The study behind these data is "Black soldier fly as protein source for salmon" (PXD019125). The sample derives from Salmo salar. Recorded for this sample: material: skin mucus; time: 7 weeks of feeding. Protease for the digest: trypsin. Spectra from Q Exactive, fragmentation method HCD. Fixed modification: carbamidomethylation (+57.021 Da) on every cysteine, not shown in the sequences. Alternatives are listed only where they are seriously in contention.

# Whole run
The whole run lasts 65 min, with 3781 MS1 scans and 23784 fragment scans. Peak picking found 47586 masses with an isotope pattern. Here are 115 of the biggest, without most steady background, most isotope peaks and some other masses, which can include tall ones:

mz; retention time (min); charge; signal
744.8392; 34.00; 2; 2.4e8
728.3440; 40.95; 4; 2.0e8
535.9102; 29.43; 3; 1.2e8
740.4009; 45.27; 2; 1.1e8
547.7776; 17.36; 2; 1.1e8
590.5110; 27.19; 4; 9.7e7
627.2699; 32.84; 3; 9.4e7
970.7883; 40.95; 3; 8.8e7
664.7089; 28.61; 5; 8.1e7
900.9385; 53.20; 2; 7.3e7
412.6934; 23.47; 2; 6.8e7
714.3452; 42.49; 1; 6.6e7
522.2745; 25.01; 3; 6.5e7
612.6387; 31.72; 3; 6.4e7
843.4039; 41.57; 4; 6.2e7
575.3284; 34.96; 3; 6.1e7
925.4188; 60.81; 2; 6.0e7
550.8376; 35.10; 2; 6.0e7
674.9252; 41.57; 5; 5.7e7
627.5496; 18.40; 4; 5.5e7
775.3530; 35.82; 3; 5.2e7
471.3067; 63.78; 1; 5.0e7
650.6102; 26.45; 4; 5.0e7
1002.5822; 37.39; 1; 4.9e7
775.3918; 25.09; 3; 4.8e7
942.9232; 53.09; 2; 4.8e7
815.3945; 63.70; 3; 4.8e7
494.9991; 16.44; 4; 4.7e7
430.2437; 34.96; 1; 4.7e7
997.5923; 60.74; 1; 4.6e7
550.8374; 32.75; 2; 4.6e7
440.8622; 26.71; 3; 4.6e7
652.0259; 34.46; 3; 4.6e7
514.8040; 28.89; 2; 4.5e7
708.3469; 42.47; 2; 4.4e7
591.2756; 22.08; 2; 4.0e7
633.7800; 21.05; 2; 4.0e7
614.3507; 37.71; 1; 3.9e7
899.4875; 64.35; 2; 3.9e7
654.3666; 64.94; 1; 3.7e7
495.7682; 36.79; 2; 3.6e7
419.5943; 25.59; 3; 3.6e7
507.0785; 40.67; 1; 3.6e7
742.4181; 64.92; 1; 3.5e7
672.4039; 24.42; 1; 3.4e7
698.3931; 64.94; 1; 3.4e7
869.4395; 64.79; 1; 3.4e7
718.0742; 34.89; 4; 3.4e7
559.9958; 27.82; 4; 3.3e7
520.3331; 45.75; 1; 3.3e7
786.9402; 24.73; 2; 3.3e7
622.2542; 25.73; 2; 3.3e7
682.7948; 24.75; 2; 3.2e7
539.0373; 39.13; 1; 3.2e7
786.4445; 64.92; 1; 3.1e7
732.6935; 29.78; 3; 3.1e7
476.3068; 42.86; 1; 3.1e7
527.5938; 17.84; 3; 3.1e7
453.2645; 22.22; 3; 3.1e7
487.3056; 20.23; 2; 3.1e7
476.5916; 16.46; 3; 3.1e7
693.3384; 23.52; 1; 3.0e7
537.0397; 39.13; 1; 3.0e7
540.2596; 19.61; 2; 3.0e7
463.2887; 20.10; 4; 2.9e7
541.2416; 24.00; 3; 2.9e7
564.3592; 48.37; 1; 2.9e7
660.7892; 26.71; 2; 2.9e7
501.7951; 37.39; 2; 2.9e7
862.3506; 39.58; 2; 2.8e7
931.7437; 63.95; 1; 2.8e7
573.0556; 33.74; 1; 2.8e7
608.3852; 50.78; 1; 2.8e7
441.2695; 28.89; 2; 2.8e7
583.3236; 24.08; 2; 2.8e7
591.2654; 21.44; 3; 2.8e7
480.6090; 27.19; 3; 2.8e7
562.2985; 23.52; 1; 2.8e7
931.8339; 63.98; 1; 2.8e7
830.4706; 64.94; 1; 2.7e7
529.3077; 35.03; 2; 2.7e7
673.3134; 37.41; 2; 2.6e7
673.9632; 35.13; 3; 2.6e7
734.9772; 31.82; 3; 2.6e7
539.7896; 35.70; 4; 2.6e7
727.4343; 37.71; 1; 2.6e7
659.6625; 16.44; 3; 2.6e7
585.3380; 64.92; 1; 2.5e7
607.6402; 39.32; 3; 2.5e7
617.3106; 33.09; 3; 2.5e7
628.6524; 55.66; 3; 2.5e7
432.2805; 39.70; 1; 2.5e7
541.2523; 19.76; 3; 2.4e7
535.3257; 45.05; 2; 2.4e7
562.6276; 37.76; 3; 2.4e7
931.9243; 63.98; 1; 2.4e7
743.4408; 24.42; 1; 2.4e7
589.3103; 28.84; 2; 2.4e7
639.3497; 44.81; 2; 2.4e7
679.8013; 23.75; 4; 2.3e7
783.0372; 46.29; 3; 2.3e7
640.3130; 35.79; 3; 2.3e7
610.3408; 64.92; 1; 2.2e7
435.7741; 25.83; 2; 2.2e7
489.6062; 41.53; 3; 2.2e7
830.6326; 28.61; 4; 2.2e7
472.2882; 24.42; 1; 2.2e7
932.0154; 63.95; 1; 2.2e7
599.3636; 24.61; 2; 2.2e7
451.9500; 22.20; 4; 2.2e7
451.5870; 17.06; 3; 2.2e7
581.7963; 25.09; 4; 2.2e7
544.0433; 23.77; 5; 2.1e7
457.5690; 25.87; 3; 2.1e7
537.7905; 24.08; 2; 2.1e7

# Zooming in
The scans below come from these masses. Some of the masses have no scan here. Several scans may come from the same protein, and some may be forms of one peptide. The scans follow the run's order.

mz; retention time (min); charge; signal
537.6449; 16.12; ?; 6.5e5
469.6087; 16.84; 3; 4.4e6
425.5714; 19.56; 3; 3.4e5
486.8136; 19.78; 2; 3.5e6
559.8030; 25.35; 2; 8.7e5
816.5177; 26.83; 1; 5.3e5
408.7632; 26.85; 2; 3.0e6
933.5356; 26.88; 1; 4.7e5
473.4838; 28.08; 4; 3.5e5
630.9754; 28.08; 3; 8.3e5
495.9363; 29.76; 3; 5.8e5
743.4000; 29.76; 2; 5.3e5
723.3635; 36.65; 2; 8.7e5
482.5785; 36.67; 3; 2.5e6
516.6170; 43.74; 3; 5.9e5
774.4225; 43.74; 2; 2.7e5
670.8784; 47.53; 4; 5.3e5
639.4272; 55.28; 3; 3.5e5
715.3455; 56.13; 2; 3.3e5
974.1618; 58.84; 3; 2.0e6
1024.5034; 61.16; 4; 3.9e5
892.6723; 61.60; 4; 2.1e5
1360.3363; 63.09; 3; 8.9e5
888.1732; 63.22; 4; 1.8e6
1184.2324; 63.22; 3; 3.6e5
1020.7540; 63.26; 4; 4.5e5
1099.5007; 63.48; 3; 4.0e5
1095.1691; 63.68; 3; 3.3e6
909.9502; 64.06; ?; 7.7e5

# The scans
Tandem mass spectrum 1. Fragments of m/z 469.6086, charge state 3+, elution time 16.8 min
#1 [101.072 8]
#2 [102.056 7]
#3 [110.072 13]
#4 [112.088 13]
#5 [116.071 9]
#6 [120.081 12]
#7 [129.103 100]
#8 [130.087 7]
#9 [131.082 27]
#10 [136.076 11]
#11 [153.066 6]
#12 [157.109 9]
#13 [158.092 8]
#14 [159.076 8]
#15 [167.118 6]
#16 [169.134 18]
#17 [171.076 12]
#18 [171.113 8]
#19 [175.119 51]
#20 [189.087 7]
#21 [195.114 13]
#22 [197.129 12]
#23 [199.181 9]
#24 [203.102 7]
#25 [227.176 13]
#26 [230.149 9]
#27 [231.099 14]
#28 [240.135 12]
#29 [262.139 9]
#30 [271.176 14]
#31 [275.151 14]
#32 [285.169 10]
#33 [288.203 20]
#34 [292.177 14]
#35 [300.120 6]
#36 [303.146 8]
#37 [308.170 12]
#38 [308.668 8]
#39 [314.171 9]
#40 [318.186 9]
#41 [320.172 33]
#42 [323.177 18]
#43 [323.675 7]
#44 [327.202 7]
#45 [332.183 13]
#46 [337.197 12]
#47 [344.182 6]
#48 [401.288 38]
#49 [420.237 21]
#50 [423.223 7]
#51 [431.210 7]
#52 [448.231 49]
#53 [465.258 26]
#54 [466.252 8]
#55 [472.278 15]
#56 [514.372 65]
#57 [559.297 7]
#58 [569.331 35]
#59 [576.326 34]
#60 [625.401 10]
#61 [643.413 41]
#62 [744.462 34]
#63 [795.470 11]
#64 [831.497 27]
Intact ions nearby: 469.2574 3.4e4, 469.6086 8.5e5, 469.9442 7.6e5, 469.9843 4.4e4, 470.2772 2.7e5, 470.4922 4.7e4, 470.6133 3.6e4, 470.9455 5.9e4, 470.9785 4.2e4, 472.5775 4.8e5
Annotated peaks: {"101.07": "imm Q", "102.06": "imm E", "112.09": "imm R-NH3", "136.08": "imm Y", "157.11": "y1-H2O+", "158.09": "y1-NH3+", "171.08": "internal ST-H2O", "175.12": "y1+", "189.09": "internal ST", "199.18": "internal LL-CO", "203.10": "internal TE-CO", "227.18": "internal LL", "231.10": "internal TE", "271.18": "y2-NH3+", "288.20": "y2+", "292.18": "a2+", "303.15": "b2-NH3+", "320.17": "b2+", "323.18": "b5-H2O++", "332.18": "b5++", "344.18": "internal TEL", "401.29": "y3+", "420.24": "a3+", "448.23": "b3+", "514.37": "y4+", "559.30": "b4-NH3+", "576.33": "b4+", "625.40": "y5-H2O+", "643.41": "y5+", "744.46": "y6+", "831.50": "y7+"}
Shortlist:
  RYQKSTELLIR: very high
Source protein: Histone H3-like (LOC123725508, A0ABM3CL76)

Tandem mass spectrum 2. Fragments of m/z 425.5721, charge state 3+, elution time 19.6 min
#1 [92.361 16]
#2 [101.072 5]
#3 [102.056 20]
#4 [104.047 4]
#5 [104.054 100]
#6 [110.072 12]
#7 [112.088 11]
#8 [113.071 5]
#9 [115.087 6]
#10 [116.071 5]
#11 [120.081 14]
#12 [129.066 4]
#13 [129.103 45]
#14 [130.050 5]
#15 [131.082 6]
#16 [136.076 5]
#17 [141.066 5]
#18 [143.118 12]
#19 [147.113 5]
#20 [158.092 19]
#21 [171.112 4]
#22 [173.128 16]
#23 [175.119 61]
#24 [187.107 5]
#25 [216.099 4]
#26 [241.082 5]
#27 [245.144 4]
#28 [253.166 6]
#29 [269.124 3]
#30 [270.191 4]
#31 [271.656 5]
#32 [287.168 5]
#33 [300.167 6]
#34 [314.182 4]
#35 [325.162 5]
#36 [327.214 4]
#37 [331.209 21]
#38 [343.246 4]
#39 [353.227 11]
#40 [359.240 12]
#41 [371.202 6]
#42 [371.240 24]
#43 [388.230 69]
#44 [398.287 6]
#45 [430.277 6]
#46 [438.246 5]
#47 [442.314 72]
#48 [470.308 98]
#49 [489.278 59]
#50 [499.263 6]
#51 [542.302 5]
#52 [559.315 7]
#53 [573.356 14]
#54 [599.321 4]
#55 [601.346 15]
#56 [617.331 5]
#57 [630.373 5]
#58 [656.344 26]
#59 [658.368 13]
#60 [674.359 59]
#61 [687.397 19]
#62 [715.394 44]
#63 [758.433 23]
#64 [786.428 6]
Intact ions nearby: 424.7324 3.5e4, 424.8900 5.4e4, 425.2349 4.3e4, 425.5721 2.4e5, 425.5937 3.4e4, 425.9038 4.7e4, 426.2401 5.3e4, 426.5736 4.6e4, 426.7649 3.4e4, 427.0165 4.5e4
Annotated peaks: {"101.07": "internal GA-CO", "104.05": "imm M", "112.09": "imm R-NH3", "129.07": "internal GA", "158.09": "y1-NH3+", "175.12": "y1+", "216.10": "internal TGG", "245.14": "y5++", "253.17": "b2-NH3+", "270.19": "b2+", "271.66": "y6-H2O++", "300.17": "y7-H2O++", "314.18": "y3-NH3+", "331.21": "y3+", "343.25": "a3+", "353.23": "b3-H2O+", "371.20": "y4-NH3+", "371.24": "b3+", "388.23": "y4+", "442.31": "a4+", "470.31": "b4+", "489.28": "y5+", "542.30": "y6-H2O+", "573.36": "a5+", "599.32": "y7-H2O+", "601.35": "b5+", "617.33": "y7+", "630.37": "a6+", "656.34": "y8-H2O+", "658.37": "b6+", "674.36": "y8+", "687.40": "a7+", "715.39": "b7+", "758.43": "a8+", "786.43": "b8+"}
Shortlist:
  RLTVMGGATGGVR: very high
Source protein: Uncharacterized protein (LOC106596127, A0ABM3ECE3)

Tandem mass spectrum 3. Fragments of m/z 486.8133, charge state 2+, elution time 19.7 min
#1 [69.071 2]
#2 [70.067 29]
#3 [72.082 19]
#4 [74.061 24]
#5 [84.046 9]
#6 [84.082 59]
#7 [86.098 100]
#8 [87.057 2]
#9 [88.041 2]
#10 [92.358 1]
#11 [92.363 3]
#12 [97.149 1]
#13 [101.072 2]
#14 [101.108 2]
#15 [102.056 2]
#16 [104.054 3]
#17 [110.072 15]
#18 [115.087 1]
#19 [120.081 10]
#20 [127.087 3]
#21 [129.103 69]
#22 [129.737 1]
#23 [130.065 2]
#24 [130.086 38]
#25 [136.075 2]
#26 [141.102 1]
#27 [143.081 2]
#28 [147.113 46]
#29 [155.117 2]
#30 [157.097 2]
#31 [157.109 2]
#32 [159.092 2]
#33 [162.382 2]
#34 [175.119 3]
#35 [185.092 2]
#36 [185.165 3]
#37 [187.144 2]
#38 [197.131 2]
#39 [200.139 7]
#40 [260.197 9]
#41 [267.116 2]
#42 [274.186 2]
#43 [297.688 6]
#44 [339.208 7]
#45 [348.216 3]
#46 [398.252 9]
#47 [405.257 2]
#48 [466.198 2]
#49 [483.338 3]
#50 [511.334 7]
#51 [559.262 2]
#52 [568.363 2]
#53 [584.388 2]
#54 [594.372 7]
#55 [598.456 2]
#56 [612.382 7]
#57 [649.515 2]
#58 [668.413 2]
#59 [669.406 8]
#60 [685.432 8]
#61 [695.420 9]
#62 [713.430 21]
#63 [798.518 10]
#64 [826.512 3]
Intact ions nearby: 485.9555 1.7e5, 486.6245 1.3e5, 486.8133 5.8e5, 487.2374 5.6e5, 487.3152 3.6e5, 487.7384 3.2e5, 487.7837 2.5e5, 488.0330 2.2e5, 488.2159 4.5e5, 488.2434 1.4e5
Annotated peaks: {"74.06": "imm T", "84.08": "imm K-NH3", "86.10": "imm L/I", "101.11": "imm K", "129.10": "y1-H2O+", "130.09": "y1-NH3+", "147.11": "y1+", "260.20": "y2+", "297.69": "b6-H2O++", "348.22": "b7-H2O++", "398.25": "b4+", "483.34": "a5+", "511.33": "b5+", "584.39": "a6+", "594.37": "b6-H2O+", "612.38": "b6+", "685.43": "a7+", "695.42": "b7-H2O+", "713.43": "b7+", "798.52": "y8-H2O+", "826.51": "b8+"}
Shortlist:
  RGIAITTIK: very high
Source protein: Gelsolin (LOC106584171, A0A1S3PAL0)

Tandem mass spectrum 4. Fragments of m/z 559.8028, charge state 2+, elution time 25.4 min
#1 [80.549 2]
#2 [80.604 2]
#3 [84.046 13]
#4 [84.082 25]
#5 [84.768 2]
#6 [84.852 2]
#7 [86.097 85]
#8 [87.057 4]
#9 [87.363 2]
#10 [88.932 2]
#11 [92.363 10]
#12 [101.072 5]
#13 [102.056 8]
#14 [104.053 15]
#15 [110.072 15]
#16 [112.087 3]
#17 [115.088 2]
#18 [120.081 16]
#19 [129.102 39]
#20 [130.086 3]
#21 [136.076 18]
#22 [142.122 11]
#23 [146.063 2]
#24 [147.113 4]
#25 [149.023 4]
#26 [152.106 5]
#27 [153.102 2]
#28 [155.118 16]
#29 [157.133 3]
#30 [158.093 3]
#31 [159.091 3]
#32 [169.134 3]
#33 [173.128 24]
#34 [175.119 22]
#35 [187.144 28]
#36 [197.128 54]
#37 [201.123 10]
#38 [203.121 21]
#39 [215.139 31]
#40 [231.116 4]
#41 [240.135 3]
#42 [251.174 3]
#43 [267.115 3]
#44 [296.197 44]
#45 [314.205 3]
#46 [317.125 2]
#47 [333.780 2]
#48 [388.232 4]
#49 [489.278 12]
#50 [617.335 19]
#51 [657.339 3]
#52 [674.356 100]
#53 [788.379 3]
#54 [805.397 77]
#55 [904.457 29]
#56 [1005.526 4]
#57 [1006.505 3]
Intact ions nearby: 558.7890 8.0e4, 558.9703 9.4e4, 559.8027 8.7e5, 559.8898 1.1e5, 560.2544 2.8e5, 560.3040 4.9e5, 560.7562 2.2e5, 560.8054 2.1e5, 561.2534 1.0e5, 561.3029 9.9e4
Compared with scan 2, this peptide measures about 156.10 Da lighter. The peaks in common include that scan's y1+, y4+, y5+, y7+ and y8+. Moved by the same mass: that scan's b3+ to 215.14 (b2+ here), b4+ to 314.21 (b3+ here).
Annotated peaks: {"86.10": "imm L/I", "104.05": "imm M", "112.09": "imm R-NH3", "158.09": "y1-NH3+", "173.13": "internal TV-CO", "175.12": "y1+", "187.14": "a2+", "197.13": "b2-H2O+", "201.12": "internal TV", "203.12": "internal VM-CO", "215.14": "b2+", "231.12": "internal VM", "296.20": "b3-H2O+", "314.21": "b3+", "317.13": "internal MGGA", "388.23": "y4+", "489.28": "y5+", "617.34": "y7+", "674.36": "y8+", "788.38": "y9-NH3+", "805.40": "y9+", "904.46": "y10+"}
Shortlist:
  LTVMGGATGGVR: very high
Source protein: Uncharacterized protein (LOC106596127, A0ABM3ECE3)

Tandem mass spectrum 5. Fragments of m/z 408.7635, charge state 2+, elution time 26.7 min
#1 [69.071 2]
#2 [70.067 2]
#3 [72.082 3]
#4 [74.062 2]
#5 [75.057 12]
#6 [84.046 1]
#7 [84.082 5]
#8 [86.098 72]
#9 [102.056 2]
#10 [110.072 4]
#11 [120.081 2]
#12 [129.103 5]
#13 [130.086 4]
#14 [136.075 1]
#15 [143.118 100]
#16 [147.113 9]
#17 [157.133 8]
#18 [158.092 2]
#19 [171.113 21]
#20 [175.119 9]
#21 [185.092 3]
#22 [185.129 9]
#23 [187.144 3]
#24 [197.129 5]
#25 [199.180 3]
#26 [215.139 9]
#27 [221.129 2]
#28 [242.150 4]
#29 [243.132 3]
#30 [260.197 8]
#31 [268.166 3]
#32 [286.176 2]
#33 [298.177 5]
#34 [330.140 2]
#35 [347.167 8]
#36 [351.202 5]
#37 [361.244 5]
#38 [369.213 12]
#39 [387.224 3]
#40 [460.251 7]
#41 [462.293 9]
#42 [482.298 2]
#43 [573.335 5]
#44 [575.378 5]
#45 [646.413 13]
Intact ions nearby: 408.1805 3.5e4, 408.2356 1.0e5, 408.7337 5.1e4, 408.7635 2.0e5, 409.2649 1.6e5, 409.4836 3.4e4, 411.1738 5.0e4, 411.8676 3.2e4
Compared with scan 3, this peptide measures about 156.10 Da lighter. Recurring here: that scan's y1+ and y2+. Shifted by that mass: scan 3's b4+ to 242.15 (b3+ here).
Annotated peaks: {"84.08": "imm K-NH3", "86.10": "imm L/I", "129.10": "y1-H2O+", "130.09": "y1-NH3+", "143.12": "a2+", "147.11": "y1+", "157.13": "internal IA-CO", "171.11": "b2+", "185.13": "internal IA", "187.14": "internal IT-CO", "197.13": "internal IT-H2O", "215.14": "internal IT", "242.15": "b3+", "260.20": "y2+", "268.17": "internal AIT-H2O", "286.18": "internal AIT", "361.24": "y3+", "387.22": "internal AITT", "462.29": "y4+", "575.38": "y5+", "646.41": "y6+"}
Shortlist:
  GIAITTIK: very high
Source protein: Gelsolin (LOC106584171, A0A1S3PAL0)

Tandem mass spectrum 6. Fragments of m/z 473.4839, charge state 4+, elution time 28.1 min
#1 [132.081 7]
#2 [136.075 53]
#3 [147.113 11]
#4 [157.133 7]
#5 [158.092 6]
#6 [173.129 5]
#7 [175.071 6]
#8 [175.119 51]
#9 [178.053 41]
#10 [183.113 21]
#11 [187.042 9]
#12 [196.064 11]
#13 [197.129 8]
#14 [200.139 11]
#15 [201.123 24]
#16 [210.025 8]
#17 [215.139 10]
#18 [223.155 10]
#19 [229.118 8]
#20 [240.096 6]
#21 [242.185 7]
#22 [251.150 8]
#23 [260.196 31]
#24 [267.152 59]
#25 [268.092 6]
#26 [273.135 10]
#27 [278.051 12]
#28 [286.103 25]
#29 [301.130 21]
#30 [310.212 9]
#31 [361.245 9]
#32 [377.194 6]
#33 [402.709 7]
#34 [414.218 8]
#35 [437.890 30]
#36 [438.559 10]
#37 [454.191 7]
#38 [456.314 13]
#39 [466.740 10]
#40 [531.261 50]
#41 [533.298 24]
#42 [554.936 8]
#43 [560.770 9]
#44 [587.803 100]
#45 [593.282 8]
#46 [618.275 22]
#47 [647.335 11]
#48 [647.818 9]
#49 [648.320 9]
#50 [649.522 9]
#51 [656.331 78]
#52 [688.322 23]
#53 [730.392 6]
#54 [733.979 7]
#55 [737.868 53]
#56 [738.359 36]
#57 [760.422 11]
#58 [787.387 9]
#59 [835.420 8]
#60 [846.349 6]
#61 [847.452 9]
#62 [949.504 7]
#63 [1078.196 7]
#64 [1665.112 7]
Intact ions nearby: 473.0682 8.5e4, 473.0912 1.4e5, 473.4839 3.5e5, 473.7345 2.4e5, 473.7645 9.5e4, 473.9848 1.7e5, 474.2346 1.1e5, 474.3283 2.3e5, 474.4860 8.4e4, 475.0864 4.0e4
Annotated peaks: {"136.08": "imm Y", "158.09": "y1-NH3+", "175.12": "y1+", "201.12": "a2+", "223.16": "internal HL-CO", "229.12": "b2+", "251.15": "internal HL", "267.15": "y4++", "273.14": "internal YH-CO", "301.13": "internal YH", "402.71": "y7++", "437.89": "y11+++", "466.74": "y8++", "531.26": "y9++", "533.30": "y4+", "554.94": "y14+++", "587.80": "y10++", "593.28": "y15+++", "647.34": "y11-H2O++", "647.82": "y11-NH3++", "648.32": "y5+", "656.33": "y11++", "688.32": "y6-NH3+", "737.87": "y12++", "787.39": "y7-NH3+"}
Shortlist:
  IDSTYHLEQVGDAMRR: very high
Source protein: Synaptic vesicle membrane protein VAT-1 homolog (LOC106600993, A0A1S3R7F8)

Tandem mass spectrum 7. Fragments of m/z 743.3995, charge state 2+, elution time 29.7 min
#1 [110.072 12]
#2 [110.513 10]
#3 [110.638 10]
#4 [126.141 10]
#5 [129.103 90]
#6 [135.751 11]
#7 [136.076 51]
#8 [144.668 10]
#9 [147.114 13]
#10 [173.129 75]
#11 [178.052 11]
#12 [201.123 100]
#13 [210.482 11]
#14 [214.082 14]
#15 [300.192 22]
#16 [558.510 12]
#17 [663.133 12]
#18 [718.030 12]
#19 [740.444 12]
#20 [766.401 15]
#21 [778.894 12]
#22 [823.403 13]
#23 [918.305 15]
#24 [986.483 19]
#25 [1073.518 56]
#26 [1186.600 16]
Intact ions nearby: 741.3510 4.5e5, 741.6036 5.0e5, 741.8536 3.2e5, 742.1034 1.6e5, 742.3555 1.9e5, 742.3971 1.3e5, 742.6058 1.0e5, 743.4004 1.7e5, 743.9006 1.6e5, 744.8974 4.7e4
Annotated peaks: {"129.10": "y1-H2O+", "136.08": "imm Y", "147.11": "y1+", "173.13": "a2+", "201.12": "b2+", "300.19": "b3+", "766.40": "y7+", "986.48": "y9+", "1073.52": "y10+", "1186.60": "y11+"}
Shortlist:
  SLVLSGYGGYDKVK: high
Source protein: Synaptic vesicle membrane protein VAT-1 homolog (LOC106600993, A0A1S3R7F8)

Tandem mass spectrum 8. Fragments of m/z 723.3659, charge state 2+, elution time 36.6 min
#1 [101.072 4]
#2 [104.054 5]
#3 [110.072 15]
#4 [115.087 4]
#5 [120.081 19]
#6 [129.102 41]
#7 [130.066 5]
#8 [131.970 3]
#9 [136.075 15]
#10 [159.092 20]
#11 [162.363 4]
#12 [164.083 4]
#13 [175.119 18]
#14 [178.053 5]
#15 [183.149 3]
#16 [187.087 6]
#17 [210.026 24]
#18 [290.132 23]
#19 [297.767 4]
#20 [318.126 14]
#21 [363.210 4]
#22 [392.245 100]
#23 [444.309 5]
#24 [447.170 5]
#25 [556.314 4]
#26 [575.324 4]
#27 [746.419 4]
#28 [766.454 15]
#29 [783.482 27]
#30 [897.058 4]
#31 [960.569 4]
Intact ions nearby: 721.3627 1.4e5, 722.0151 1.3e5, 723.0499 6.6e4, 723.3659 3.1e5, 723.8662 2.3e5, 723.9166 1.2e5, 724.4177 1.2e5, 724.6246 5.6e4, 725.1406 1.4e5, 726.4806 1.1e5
Annotated peaks: {"104.05": "imm M", "159.09": "imm W", "175.12": "y1+", "290.13": "a2+", "318.13": "b2+", "392.25": "y6++", "447.17": "b3+", "766.45": "y6-NH3+", "783.48": "y6+"}
Shortlist:
  MWETDPLERIR: high
Source protein: Gelsolin (LOC106584171, A0A1S3PAL0)

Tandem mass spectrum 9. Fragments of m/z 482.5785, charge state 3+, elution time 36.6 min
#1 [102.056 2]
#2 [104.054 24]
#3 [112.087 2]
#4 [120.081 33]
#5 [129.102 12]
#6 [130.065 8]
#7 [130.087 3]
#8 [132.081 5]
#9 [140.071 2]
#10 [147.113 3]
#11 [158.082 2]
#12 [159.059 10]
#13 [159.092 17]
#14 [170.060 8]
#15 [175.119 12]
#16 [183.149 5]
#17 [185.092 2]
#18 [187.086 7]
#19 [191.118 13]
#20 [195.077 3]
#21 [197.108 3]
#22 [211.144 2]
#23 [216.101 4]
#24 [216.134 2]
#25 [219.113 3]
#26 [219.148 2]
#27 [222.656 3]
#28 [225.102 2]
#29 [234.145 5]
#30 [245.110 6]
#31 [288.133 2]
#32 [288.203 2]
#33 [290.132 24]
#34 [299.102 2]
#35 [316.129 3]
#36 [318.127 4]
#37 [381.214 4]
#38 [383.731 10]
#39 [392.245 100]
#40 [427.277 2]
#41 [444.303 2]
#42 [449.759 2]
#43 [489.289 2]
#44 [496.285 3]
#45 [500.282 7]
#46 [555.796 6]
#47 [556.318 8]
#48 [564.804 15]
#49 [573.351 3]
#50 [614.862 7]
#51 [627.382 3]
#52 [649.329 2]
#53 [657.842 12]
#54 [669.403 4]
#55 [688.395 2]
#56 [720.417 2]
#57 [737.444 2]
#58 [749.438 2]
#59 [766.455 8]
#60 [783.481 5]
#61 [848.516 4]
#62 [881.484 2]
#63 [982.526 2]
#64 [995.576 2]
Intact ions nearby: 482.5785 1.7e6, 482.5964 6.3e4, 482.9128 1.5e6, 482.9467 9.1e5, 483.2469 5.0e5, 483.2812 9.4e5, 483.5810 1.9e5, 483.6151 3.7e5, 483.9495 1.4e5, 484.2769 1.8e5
Same neutral mass as scan 8, at another charge and at about the same time. Recurring here: scan 8's b2+, y1+, y6+ and y6++.
Annotated peaks: {"102.06": "imm E", "104.05": "imm M", "112.09": "imm R-NH3", "159.09": "imm W", "175.12": "y1+", "183.15": "internal PL-CO", "211.14": "internal PL", "222.66": "y3++", "288.13": "internal WE-CO", "288.20": "y2+", "290.13": "a2+", "316.13": "internal WE", "318.13": "b2+", "383.73": "y6-NH3++", "392.25": "y6++", "427.28": "y3-NH3+", "444.30": "y3+", "449.76": "y7++", "496.29": "internal PLER", "500.28": "y8++", "555.80": "y9-H2O++", "556.32": "y4-NH3+", "564.80": "y9++", "573.35": "y4+", "649.33": "y10-NH3++", "657.84": "y10++", "669.40": "y5-NH3+", "766.46": "y6-NH3+", "783.48": "y6+", "881.48": "y7-NH3+", "982.53": "y8-NH3+"}
Shortlist:
  MWETDPLERIR: very high
Source protein: Gelsolin (LOC106584171, A0A1S3PAL0)

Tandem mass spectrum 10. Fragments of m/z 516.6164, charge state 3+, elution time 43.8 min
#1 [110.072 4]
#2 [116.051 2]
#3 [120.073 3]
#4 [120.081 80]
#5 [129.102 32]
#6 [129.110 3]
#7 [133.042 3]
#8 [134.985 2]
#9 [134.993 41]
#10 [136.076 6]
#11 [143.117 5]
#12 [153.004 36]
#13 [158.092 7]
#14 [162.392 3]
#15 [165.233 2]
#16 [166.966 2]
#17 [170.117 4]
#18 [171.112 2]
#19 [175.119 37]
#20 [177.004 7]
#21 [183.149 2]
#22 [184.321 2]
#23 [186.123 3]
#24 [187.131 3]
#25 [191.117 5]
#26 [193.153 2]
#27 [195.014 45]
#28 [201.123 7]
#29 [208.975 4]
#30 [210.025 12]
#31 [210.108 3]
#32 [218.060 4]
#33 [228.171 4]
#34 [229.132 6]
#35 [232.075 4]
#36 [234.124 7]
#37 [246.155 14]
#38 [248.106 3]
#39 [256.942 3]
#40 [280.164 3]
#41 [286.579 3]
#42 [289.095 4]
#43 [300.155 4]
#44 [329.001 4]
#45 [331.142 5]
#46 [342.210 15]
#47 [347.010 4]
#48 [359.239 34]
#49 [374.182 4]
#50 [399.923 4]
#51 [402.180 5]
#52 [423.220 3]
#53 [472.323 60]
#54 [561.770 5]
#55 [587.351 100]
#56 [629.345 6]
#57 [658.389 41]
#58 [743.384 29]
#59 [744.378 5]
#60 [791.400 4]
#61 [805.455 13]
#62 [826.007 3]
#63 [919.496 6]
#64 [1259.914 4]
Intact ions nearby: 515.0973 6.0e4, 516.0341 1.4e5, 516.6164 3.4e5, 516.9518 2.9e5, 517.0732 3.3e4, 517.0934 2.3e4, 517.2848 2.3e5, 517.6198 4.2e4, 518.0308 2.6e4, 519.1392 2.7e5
Annotated peaks: {"120.08": "imm F", "133.04": "imm C(cam)", "143.12": "internal GL-CO", "158.09": "y1-NH3+", "171.11": "internal GL", "175.12": "y1+", "218.06": "internal CG", "228.17": "b2+", "229.13": "y2-NH3+", "232.08": "internal AC", "246.16": "y2+", "289.10": "internal ACG", "300.16": "internal ADL", "331.14": "internal CGL", "342.21": "y3-NH3+", "359.24": "y3+", "402.18": "internal ACGL", "472.32": "y4+", "587.35": "y5+", "629.35": "b6+", "658.39": "y6+", "743.38": "b7+", "805.46": "y7+", "919.50": "y8+"}
Shortlist:
  VKACGLNFADLLAR: very high
Source protein: Synaptic vesicle membrane protein VAT-1 homolog (LOC106600993, A0A1S3R7F8)

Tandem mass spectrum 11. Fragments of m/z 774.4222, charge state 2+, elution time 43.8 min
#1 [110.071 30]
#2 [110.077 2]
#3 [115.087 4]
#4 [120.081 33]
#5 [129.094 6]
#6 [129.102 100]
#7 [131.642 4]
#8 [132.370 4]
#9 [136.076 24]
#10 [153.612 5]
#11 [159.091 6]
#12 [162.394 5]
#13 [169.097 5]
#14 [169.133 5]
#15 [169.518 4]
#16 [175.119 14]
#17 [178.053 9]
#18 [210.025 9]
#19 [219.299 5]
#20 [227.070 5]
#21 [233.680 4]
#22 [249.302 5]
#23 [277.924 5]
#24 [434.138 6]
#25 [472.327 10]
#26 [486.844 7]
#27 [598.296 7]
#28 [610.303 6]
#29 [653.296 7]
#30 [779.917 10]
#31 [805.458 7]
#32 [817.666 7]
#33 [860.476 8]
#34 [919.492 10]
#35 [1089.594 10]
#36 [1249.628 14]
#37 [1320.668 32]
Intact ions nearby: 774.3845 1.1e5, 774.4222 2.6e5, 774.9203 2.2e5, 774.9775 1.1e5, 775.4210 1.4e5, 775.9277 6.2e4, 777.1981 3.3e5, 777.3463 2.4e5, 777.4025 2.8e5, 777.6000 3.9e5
Same neutral mass as scan 10, at another charge and at about the same time. Recurring here: scan 10's y1+, y4+, y7+ and y8+.
Annotated peaks: {"120.08": "imm F", "175.12": "y1+", "472.33": "y4+", "805.46": "y7+", "919.49": "y8+", "1089.59": "y10+", "1249.63": "y11+", "1320.67": "y12+"}
Shortlist:
  VKACGLNFADLLAR: very high
Source protein: Synaptic vesicle membrane protein VAT-1 homolog (LOC106600993, A0A1S3R7F8)

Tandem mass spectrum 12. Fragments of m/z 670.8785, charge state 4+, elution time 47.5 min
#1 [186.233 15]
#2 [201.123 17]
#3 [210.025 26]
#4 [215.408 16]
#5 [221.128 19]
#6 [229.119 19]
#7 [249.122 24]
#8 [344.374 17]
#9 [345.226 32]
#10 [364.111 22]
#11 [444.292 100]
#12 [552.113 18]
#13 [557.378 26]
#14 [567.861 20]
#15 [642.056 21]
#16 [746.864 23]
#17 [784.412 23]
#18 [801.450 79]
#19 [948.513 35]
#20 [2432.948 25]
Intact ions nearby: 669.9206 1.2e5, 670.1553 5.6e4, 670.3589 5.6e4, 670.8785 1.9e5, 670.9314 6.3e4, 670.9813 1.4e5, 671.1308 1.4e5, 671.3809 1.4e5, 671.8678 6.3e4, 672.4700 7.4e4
Annotated peaks: -
Shortlist: none found

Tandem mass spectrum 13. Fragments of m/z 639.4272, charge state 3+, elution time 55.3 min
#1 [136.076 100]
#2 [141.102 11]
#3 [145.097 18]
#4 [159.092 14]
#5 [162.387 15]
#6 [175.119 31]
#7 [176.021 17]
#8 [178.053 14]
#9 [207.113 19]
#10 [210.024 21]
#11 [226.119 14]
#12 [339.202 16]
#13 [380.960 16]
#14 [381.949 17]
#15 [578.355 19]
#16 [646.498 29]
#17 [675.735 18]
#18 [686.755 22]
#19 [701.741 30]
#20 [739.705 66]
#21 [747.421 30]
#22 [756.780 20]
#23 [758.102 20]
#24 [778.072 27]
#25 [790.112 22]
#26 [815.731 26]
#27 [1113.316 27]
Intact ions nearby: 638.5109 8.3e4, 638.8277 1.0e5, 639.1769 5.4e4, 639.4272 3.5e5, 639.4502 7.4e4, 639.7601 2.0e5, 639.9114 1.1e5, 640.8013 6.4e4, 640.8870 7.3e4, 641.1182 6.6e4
Annotated peaks: -
Shortlist: no reliable match

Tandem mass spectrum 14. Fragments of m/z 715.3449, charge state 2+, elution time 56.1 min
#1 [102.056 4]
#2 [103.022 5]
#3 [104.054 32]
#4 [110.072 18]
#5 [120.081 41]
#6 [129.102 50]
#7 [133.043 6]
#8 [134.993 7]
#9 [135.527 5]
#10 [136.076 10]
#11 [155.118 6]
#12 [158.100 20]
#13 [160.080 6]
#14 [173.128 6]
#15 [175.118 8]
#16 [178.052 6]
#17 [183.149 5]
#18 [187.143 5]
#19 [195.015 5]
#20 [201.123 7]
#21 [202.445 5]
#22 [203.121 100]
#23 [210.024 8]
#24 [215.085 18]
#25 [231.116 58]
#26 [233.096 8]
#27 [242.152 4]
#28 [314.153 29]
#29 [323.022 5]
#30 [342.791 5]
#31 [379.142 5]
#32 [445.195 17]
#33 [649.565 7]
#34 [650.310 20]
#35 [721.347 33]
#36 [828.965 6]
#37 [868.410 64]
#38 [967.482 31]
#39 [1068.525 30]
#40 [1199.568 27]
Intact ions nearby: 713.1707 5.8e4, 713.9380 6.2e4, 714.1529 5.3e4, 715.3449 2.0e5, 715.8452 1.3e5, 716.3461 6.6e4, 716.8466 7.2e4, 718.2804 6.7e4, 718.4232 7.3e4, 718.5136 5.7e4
Annotated peaks: {"104.05": "imm M", "120.08": "imm F", "133.04": "imm C(cam)", "173.13": "internal TV-CO", "175.12": "y1+", "201.12": "internal TV", "203.12": "a2+", "215.09": "internal MT-H2O", "231.12": "b2+", "233.10": "internal MT", "379.14": "internal FAC", "445.20": "b4-H2O+", "650.31": "y5+", "721.35": "y6+", "868.41": "y7+", "967.48": "y8+", "1068.53": "y9+", "1199.57": "y10+"}
Shortlist:
  MVMTVFACLMAR: very high
Source protein: Plastin-2 (LOC106582249, A0A1S3NZ03)

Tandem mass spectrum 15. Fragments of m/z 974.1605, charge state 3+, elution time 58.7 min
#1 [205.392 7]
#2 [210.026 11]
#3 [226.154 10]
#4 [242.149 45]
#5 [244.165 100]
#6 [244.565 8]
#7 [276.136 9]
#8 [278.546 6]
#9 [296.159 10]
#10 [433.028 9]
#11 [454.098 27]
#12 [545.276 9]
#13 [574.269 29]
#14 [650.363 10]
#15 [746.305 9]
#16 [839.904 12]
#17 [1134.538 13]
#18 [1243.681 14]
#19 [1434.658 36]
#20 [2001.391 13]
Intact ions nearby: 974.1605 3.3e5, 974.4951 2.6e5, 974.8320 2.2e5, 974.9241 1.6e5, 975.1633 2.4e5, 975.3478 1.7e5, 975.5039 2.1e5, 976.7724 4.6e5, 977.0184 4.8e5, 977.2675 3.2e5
Annotated peaks: {"226.15": "y2-H2O+", "242.15": "b3+", "244.17": "y2+", "276.14": "internal FQ", "296.16": "internal PPT", "545.28": "y4+", "1134.54": "y9+", "1243.68": "b12+"}
Shortlist:
  GIAITTIKQGMEPPTFTGWFQAWDPK: low
Source protein: Gelsolin (LOC106584171, A0A1S3PAL0), if the peptide is right

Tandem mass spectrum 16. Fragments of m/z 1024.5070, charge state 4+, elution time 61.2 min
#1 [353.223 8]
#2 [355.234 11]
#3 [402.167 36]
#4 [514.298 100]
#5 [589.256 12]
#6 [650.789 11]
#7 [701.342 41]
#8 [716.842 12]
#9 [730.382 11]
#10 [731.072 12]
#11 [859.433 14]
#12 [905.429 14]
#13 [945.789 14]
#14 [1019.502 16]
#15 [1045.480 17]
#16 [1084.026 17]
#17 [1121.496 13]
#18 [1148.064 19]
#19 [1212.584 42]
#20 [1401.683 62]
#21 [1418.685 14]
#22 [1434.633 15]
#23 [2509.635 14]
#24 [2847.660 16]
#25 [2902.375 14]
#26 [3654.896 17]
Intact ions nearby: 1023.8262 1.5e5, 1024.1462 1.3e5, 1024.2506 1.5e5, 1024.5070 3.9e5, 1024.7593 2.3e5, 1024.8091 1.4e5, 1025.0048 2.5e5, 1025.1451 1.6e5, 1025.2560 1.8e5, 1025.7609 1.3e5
Annotated peaks: {"355.23": "b4+", "514.30": "y4+", "701.34": "y11++", "730.38": "y6+", "859.43": "y7+", "945.79": "y23+++", "1045.48": "y8+", "1401.68": "y11+"}
Shortlist:
  GIAITTIKQGM[Oxidation]EPPTFTGWFQAWDPKMWETDPLER isolated at M+1: low
Source protein: Gelsolin (LOC106584171, A0A1S3PAL0), if the peptide is right

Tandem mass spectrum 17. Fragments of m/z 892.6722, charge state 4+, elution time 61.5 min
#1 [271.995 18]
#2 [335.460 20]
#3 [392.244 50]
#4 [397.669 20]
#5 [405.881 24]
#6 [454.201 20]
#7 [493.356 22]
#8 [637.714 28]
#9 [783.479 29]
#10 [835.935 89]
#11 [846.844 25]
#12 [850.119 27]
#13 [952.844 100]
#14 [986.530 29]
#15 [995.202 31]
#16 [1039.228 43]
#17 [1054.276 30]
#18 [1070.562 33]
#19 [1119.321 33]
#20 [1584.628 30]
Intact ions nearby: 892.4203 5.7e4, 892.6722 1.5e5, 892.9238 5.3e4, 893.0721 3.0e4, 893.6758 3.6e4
Annotated peaks: {"392.24": "y6++", "783.48": "y6+", "835.94": "y13++"}
Shortlist:
  QGM[Oxidation]EPPTFTGWFQAWDPKMWETDPLERIR isolated at M+2: low
Source protein: Gelsolin (LOC106584171, A0A1S3PAL0), if the peptide is right

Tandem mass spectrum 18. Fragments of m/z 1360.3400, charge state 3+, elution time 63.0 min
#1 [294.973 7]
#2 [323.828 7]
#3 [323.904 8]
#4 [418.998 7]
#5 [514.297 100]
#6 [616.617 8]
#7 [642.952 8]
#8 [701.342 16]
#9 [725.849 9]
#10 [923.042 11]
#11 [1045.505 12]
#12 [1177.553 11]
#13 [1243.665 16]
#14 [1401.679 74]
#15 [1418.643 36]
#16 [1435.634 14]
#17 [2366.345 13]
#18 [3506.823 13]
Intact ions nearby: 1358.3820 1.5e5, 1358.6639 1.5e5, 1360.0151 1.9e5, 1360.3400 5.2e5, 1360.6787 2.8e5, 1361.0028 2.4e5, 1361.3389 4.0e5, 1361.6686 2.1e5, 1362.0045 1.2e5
Annotated peaks: {"514.30": "y4+", "701.34": "y11++", "1243.67": "b12+", "1401.68": "y11+"}
Shortlist:
  GIAITTIKQGMEPPTFTGWFQAWDPKMWETDPLER isolated at M+1: very low
  GIAITTIKQGMEPPTFTGWFQ[Deamidated]AWDPKMWETDPLER: very low
The extra dalton could be deamidation or an isotope peak.
Source protein: Gelsolin (LOC106584171, A0A1S3PAL0), if the peptide is right

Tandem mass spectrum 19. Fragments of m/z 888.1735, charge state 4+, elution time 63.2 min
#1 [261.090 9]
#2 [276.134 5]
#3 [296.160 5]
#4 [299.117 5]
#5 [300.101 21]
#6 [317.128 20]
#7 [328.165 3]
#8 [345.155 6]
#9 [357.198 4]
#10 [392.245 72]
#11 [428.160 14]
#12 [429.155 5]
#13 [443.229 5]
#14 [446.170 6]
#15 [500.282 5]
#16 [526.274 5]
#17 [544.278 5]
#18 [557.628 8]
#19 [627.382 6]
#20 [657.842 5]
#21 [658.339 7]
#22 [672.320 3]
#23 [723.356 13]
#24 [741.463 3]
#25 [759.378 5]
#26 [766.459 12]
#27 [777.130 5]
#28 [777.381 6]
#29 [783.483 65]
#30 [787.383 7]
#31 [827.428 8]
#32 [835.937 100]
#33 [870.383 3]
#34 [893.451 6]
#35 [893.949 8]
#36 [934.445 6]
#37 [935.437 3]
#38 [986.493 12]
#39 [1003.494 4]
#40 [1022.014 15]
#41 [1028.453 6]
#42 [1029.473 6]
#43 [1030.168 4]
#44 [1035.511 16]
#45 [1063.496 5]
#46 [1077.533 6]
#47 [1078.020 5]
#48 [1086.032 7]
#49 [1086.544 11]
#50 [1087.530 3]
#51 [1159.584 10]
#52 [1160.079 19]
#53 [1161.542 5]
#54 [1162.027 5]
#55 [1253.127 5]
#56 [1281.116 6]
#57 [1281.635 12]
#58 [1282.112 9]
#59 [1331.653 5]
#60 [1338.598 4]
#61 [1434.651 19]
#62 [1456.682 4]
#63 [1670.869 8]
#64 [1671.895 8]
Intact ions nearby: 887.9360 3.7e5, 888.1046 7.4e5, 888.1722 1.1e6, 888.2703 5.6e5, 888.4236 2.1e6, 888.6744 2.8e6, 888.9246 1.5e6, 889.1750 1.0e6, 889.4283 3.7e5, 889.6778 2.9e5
Compared with scan 9, the neutral mass is about 2103.95 Da heavier. Shared peaks include scan 9's y6+, y6++, y8++ and y10++.
Annotated peaks: {"261.09": "internal ME", "276.13": "internal FQ", "296.16": "internal PPT", "299.12": "b3-H2O+", "300.10": "b3-NH3+", "317.13": "b3+", "345.16": "internal TGW", "357.20": "internal PKM", "392.25": "y6++", "428.16": "b4-H2O+", "443.23": "internal PPTF", "446.17": "b4+", "500.28": "y8++", "544.28": "internal PPTFT", "557.63": "y13+++", "657.84": "y10++", "658.34": "y10++ M+1", "672.32": "internal PKMWE", "723.36": "y11++", "766.46": "y6-NH3+", "783.48": "y6+", "827.43": "y13-NH3++", "835.94": "y13++", "870.38": "b8-H2O+", "893.45": "y14++", "893.95": "y14++ M+1", "986.49": "y15++", "1022.01": "y16++", "1028.45": "b10-H2O+", "1035.51": "y25+++", "1077.53": "y17-NH3++", "1086.03": "y17++", "1159.58": "y18++", "1160.08": "y18++ M+1", "1281.12": "y20++", "1331.65": "y21++", "1670.87": "y13+"}
Shortlist:
  QGMEPPTFTGWFQAWDPKMWETDPLERIR: very high
Source protein: Gelsolin (LOC106584171, A0A1S3PAL0)

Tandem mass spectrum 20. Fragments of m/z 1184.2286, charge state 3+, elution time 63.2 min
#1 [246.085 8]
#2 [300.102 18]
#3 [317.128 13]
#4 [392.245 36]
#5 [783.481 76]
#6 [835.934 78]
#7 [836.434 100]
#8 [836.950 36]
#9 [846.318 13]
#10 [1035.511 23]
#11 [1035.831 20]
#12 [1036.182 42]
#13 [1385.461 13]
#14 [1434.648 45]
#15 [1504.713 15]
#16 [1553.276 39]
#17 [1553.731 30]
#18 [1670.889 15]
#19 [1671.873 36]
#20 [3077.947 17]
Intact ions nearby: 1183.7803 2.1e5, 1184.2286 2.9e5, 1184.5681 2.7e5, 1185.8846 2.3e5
Annotated peaks: {"300.10": "b3-NH3+", "317.13": "b3+", "392.25": "y6++", "783.48": "y6+", "835.93": "y13++", "836.43": "y13++ M+1"}
Shortlist:
  QGMEPPTFTGWFQAWDPKMWETDPLERIR isolated at M+1: low
Source protein: Gelsolin (LOC106584171, A0A1S3PAL0), if the peptide is right

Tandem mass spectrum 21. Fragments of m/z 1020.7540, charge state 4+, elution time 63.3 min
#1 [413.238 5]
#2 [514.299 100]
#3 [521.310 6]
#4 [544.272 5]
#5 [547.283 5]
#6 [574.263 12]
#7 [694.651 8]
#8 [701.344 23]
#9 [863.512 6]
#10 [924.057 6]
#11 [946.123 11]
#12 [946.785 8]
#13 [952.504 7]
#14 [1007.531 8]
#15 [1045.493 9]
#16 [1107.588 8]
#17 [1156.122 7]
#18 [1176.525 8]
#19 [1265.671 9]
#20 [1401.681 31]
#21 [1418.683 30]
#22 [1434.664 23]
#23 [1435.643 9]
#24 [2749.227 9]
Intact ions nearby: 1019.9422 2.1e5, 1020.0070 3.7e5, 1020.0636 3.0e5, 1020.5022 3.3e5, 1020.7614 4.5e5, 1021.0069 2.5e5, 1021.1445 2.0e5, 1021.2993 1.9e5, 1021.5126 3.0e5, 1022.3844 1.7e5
Annotated peaks: {"514.30": "y4+", "544.27": "internal PPTFT", "701.34": "y11++", "1045.49": "y8+", "1176.53": "y9+", "1401.68": "y11+"}
Shortlist:
  GIAITTIKQGMEPPTFTGWFQAWDPKMWETDPLER isolated at M+2: low
Source protein: Gelsolin (LOC106584171, A0A1S3PAL0), if the peptide is right

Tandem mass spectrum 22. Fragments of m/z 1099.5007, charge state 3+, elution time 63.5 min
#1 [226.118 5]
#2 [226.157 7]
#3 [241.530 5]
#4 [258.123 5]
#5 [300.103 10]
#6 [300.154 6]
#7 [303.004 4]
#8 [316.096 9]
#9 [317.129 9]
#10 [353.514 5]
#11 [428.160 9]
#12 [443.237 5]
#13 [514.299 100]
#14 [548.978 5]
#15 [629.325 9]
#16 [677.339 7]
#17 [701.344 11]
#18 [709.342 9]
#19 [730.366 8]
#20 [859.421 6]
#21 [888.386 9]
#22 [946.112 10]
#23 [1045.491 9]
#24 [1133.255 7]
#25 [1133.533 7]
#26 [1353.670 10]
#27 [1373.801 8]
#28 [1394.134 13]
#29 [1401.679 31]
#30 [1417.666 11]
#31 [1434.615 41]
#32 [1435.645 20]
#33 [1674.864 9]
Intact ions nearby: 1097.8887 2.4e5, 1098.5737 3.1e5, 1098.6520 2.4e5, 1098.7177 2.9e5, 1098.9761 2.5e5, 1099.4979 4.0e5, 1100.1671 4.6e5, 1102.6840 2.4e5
Compared with scan 19, the neutral mass is about 253.18 Da lighter. Shared peaks include that scan's b3+. Moved by the same mass, divided by the ion's charge: scan 19's y13+ to 1417.67 (y11+ here), y13++ to 709.34 (y11++ here).
Annotated peaks: {"226.16": "internal PK", "258.12": "internal AW", "300.10": "b3-NH3+", "317.13": "b3+", "428.16": "b4-H2O+", "514.30": "y4+", "629.33": "y5+", "677.34": "y11-CH4SO++", "709.34": "y11++", "730.37": "y6+", "859.42": "y7+", "888.39": "b8+", "1045.49": "y8+", "1417.67": "y11+"}
Shortlist:
  QGMEPPTFTGWFQAWDPKM[Oxidation]WETDPLER: low
  QGMEPPTFTGW[Oxidation]FQAWDPKMWETDPLER: very low
  QGMEPPTFTGWFQAW[Oxidation]DPKMWETDPLER: very low
  QGM[Oxidation]EPPTFTGWFQAWDPKMWETDPLER: very low
Localization is not certain.
Source protein: Gelsolin (LOC106584171, A0A1S3PAL0)

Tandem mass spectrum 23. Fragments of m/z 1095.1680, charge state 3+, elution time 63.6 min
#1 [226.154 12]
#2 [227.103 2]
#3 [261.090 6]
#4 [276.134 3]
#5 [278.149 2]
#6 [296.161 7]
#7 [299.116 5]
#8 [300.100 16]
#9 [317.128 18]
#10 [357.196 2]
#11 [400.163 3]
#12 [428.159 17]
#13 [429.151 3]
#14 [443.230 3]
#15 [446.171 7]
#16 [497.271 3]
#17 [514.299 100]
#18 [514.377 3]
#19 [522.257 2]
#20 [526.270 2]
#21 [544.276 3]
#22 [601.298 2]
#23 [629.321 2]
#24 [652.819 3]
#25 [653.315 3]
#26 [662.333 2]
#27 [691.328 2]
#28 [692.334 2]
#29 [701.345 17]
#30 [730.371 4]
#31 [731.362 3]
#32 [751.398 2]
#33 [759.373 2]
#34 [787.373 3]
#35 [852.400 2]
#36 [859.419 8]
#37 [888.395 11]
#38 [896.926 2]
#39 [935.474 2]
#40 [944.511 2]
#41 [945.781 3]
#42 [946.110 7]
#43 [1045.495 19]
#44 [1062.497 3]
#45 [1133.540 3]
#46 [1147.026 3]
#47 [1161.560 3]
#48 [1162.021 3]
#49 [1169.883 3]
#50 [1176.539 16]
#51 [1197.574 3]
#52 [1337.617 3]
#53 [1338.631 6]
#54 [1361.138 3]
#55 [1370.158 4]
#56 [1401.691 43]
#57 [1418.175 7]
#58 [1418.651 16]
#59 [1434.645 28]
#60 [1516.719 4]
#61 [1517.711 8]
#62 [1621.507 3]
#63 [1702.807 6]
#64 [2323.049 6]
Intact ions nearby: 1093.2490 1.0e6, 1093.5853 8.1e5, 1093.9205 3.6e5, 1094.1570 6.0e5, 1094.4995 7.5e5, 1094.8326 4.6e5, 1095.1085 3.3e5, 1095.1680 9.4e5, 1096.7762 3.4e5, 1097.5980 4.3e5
Annotated peaks: {"226.15": "internal PK", "227.10": "internal EP", "261.09": "internal ME", "276.13": "internal FQ", "278.15": "internal PPT-H2O", "296.16": "internal PPT", "299.12": "b3-H2O+", "300.10": "b3-NH3+", "317.13": "b3+", "357.20": "internal PKM", "428.16": "b4-H2O+", "429.15": "b4-NH3+", "443.23": "internal PPTF", "446.17": "b4+", "497.27": "y4-NH3+", "514.30": "y4+", "544.28": "internal PPTFT", "601.30": "internal PPTFTG", "629.32": "y5+", "652.82": "y10++", "653.32": "y10++ M+1", "692.33": "y11-H2O++", "701.35": "y11++", "730.37": "y6+", "859.42": "y7+", "888.40": "b8+", "1045.50": "y8+", "1176.54": "y9+", "1361.14": "y22-NH3++", "1401.69": "y11+", "1418.18": "y23++", "1516.72": "y12+", "1517.71": "y12+ M+1", "1702.81": "y13+"}
Shortlist:
  QGMEPPTFTGWFQAWDPKMWETDPLER isolated at M+3: moderate
  QGMEPPTFTGWFQ[Deamidated]AWDPKMWETDPLER isolated at M+2: very low
The extra dalton could be deamidation or an isotope peak.
Source protein: Gelsolin (LOC106584171, A0A1S3PAL0)

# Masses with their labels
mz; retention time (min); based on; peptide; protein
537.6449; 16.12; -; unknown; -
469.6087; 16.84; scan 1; RYQKSTELLIR; Histone H3-like (A0ABM3CL76)
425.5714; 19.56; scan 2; RLTVMGGATGGVR; Uncharacterized protein (A0ABM3ECE3)
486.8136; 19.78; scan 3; RGIAITTIK; Gelsolin (A0A1S3PAL0)
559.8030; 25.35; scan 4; LTVMGGATGGVR; Uncharacterized protein (A0ABM3ECE3)
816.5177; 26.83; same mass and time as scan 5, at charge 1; GIAITTIK; Gelsolin (A0A1S3PAL0)
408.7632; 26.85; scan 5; GIAITTIK; Gelsolin (A0A1S3PAL0)
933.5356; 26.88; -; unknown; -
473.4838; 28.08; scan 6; IDSTYHLEQVGDAMRR; Synaptic vesicle membrane protein VAT-1 homolog (A0A1S3R7F8)
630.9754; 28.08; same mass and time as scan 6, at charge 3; IDSTYHLEQVGDAMRR; Synaptic vesicle membrane protein VAT-1 homolog (A0A1S3R7F8)
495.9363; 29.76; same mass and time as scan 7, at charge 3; SLVLSGYGGYDKVK; Synaptic vesicle membrane protein VAT-1 homolog (A0A1S3R7F8)
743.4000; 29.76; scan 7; SLVLSGYGGYDKVK; Synaptic vesicle membrane protein VAT-1 homolog (A0A1S3R7F8)
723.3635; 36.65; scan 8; MWETDPLERIR; Gelsolin (A0A1S3PAL0)
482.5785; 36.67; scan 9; MWETDPLERIR; Gelsolin (A0A1S3PAL0)
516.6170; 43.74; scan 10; VKACGLNFADLLAR; Synaptic vesicle membrane protein VAT-1 homolog (A0A1S3R7F8)
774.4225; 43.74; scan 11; VKACGLNFADLLAR; Synaptic vesicle membrane protein VAT-1 homolog (A0A1S3R7F8)
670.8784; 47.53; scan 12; unknown; -
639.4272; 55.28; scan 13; unknown; -
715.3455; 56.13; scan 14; MVMTVFACLMAR; Plastin-2 (A0A1S3NZ03)
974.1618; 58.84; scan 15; GIAITTIKQGMEPPTFTGWFQAWDPK (uncertain); Gelsolin (A0A1S3PAL0), if the peptide is right
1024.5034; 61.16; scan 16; GIAITTIKQGM[Oxidation]EPPTFTGWFQAWDPKMWETDPLER isolated at M+1 (uncertain); Gelsolin (A0A1S3PAL0), if the peptide is right
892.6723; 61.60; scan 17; QGM[Oxidation]EPPTFTGWFQAWDPKMWETDPLERIR isolated at M+2 (uncertain); Gelsolin (A0A1S3PAL0), if the peptide is right
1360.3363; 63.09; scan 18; GIAITTIKQGMEPPTFTGWFQAWDPKMWETDPLER isolated at M+1 (only a guess); Gelsolin (A0A1S3PAL0), if the peptide is right
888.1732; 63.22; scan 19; QGMEPPTFTGWFQAWDPKMWETDPLERIR; Gelsolin (A0A1S3PAL0)
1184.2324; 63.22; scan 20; QGMEPPTFTGWFQAWDPKMWETDPLERIR isolated at M+1 (uncertain); Gelsolin (A0A1S3PAL0), if the peptide is right
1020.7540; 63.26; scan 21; GIAITTIKQGMEPPTFTGWFQAWDPKMWETDPLER isolated at M+2 (uncertain); Gelsolin (A0A1S3PAL0), if the peptide is right
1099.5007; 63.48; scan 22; QGMEPPTFTGWFQAWDPKM[Oxidation]WETDPLER (site uncertain); Gelsolin (A0A1S3PAL0)
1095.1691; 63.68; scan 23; QGMEPPTFTGWFQAWDPKMWETDPLER isolated at M+3 (uncertain); Gelsolin (A0A1S3PAL0)
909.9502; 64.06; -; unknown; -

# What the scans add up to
- Scans 2 and 4: 2 peptides of Uncharacterized protein (LOC106596127, A0ABM3ECE3). These scans cover residues 264-276 of its 300 residues.
- Scans 3, 5, 8, 9, 19, 22 and 23: 5 peptides of Gelsolin (LOC106584171, A0A1S3PAL0). These scans cover residues 680-717 of its 720 residues. Scans 15, 16, 17, 18, 20 and 21 may belong here too.
- Scans 6, 7, 10 and 11: 3 peptides of Synaptic vesicle membrane protein VAT-1 homolog (LOC106600993, A0A1S3R7F8). These scans cover residues 62-75, 94-107 and 369-384 of its 474 residues.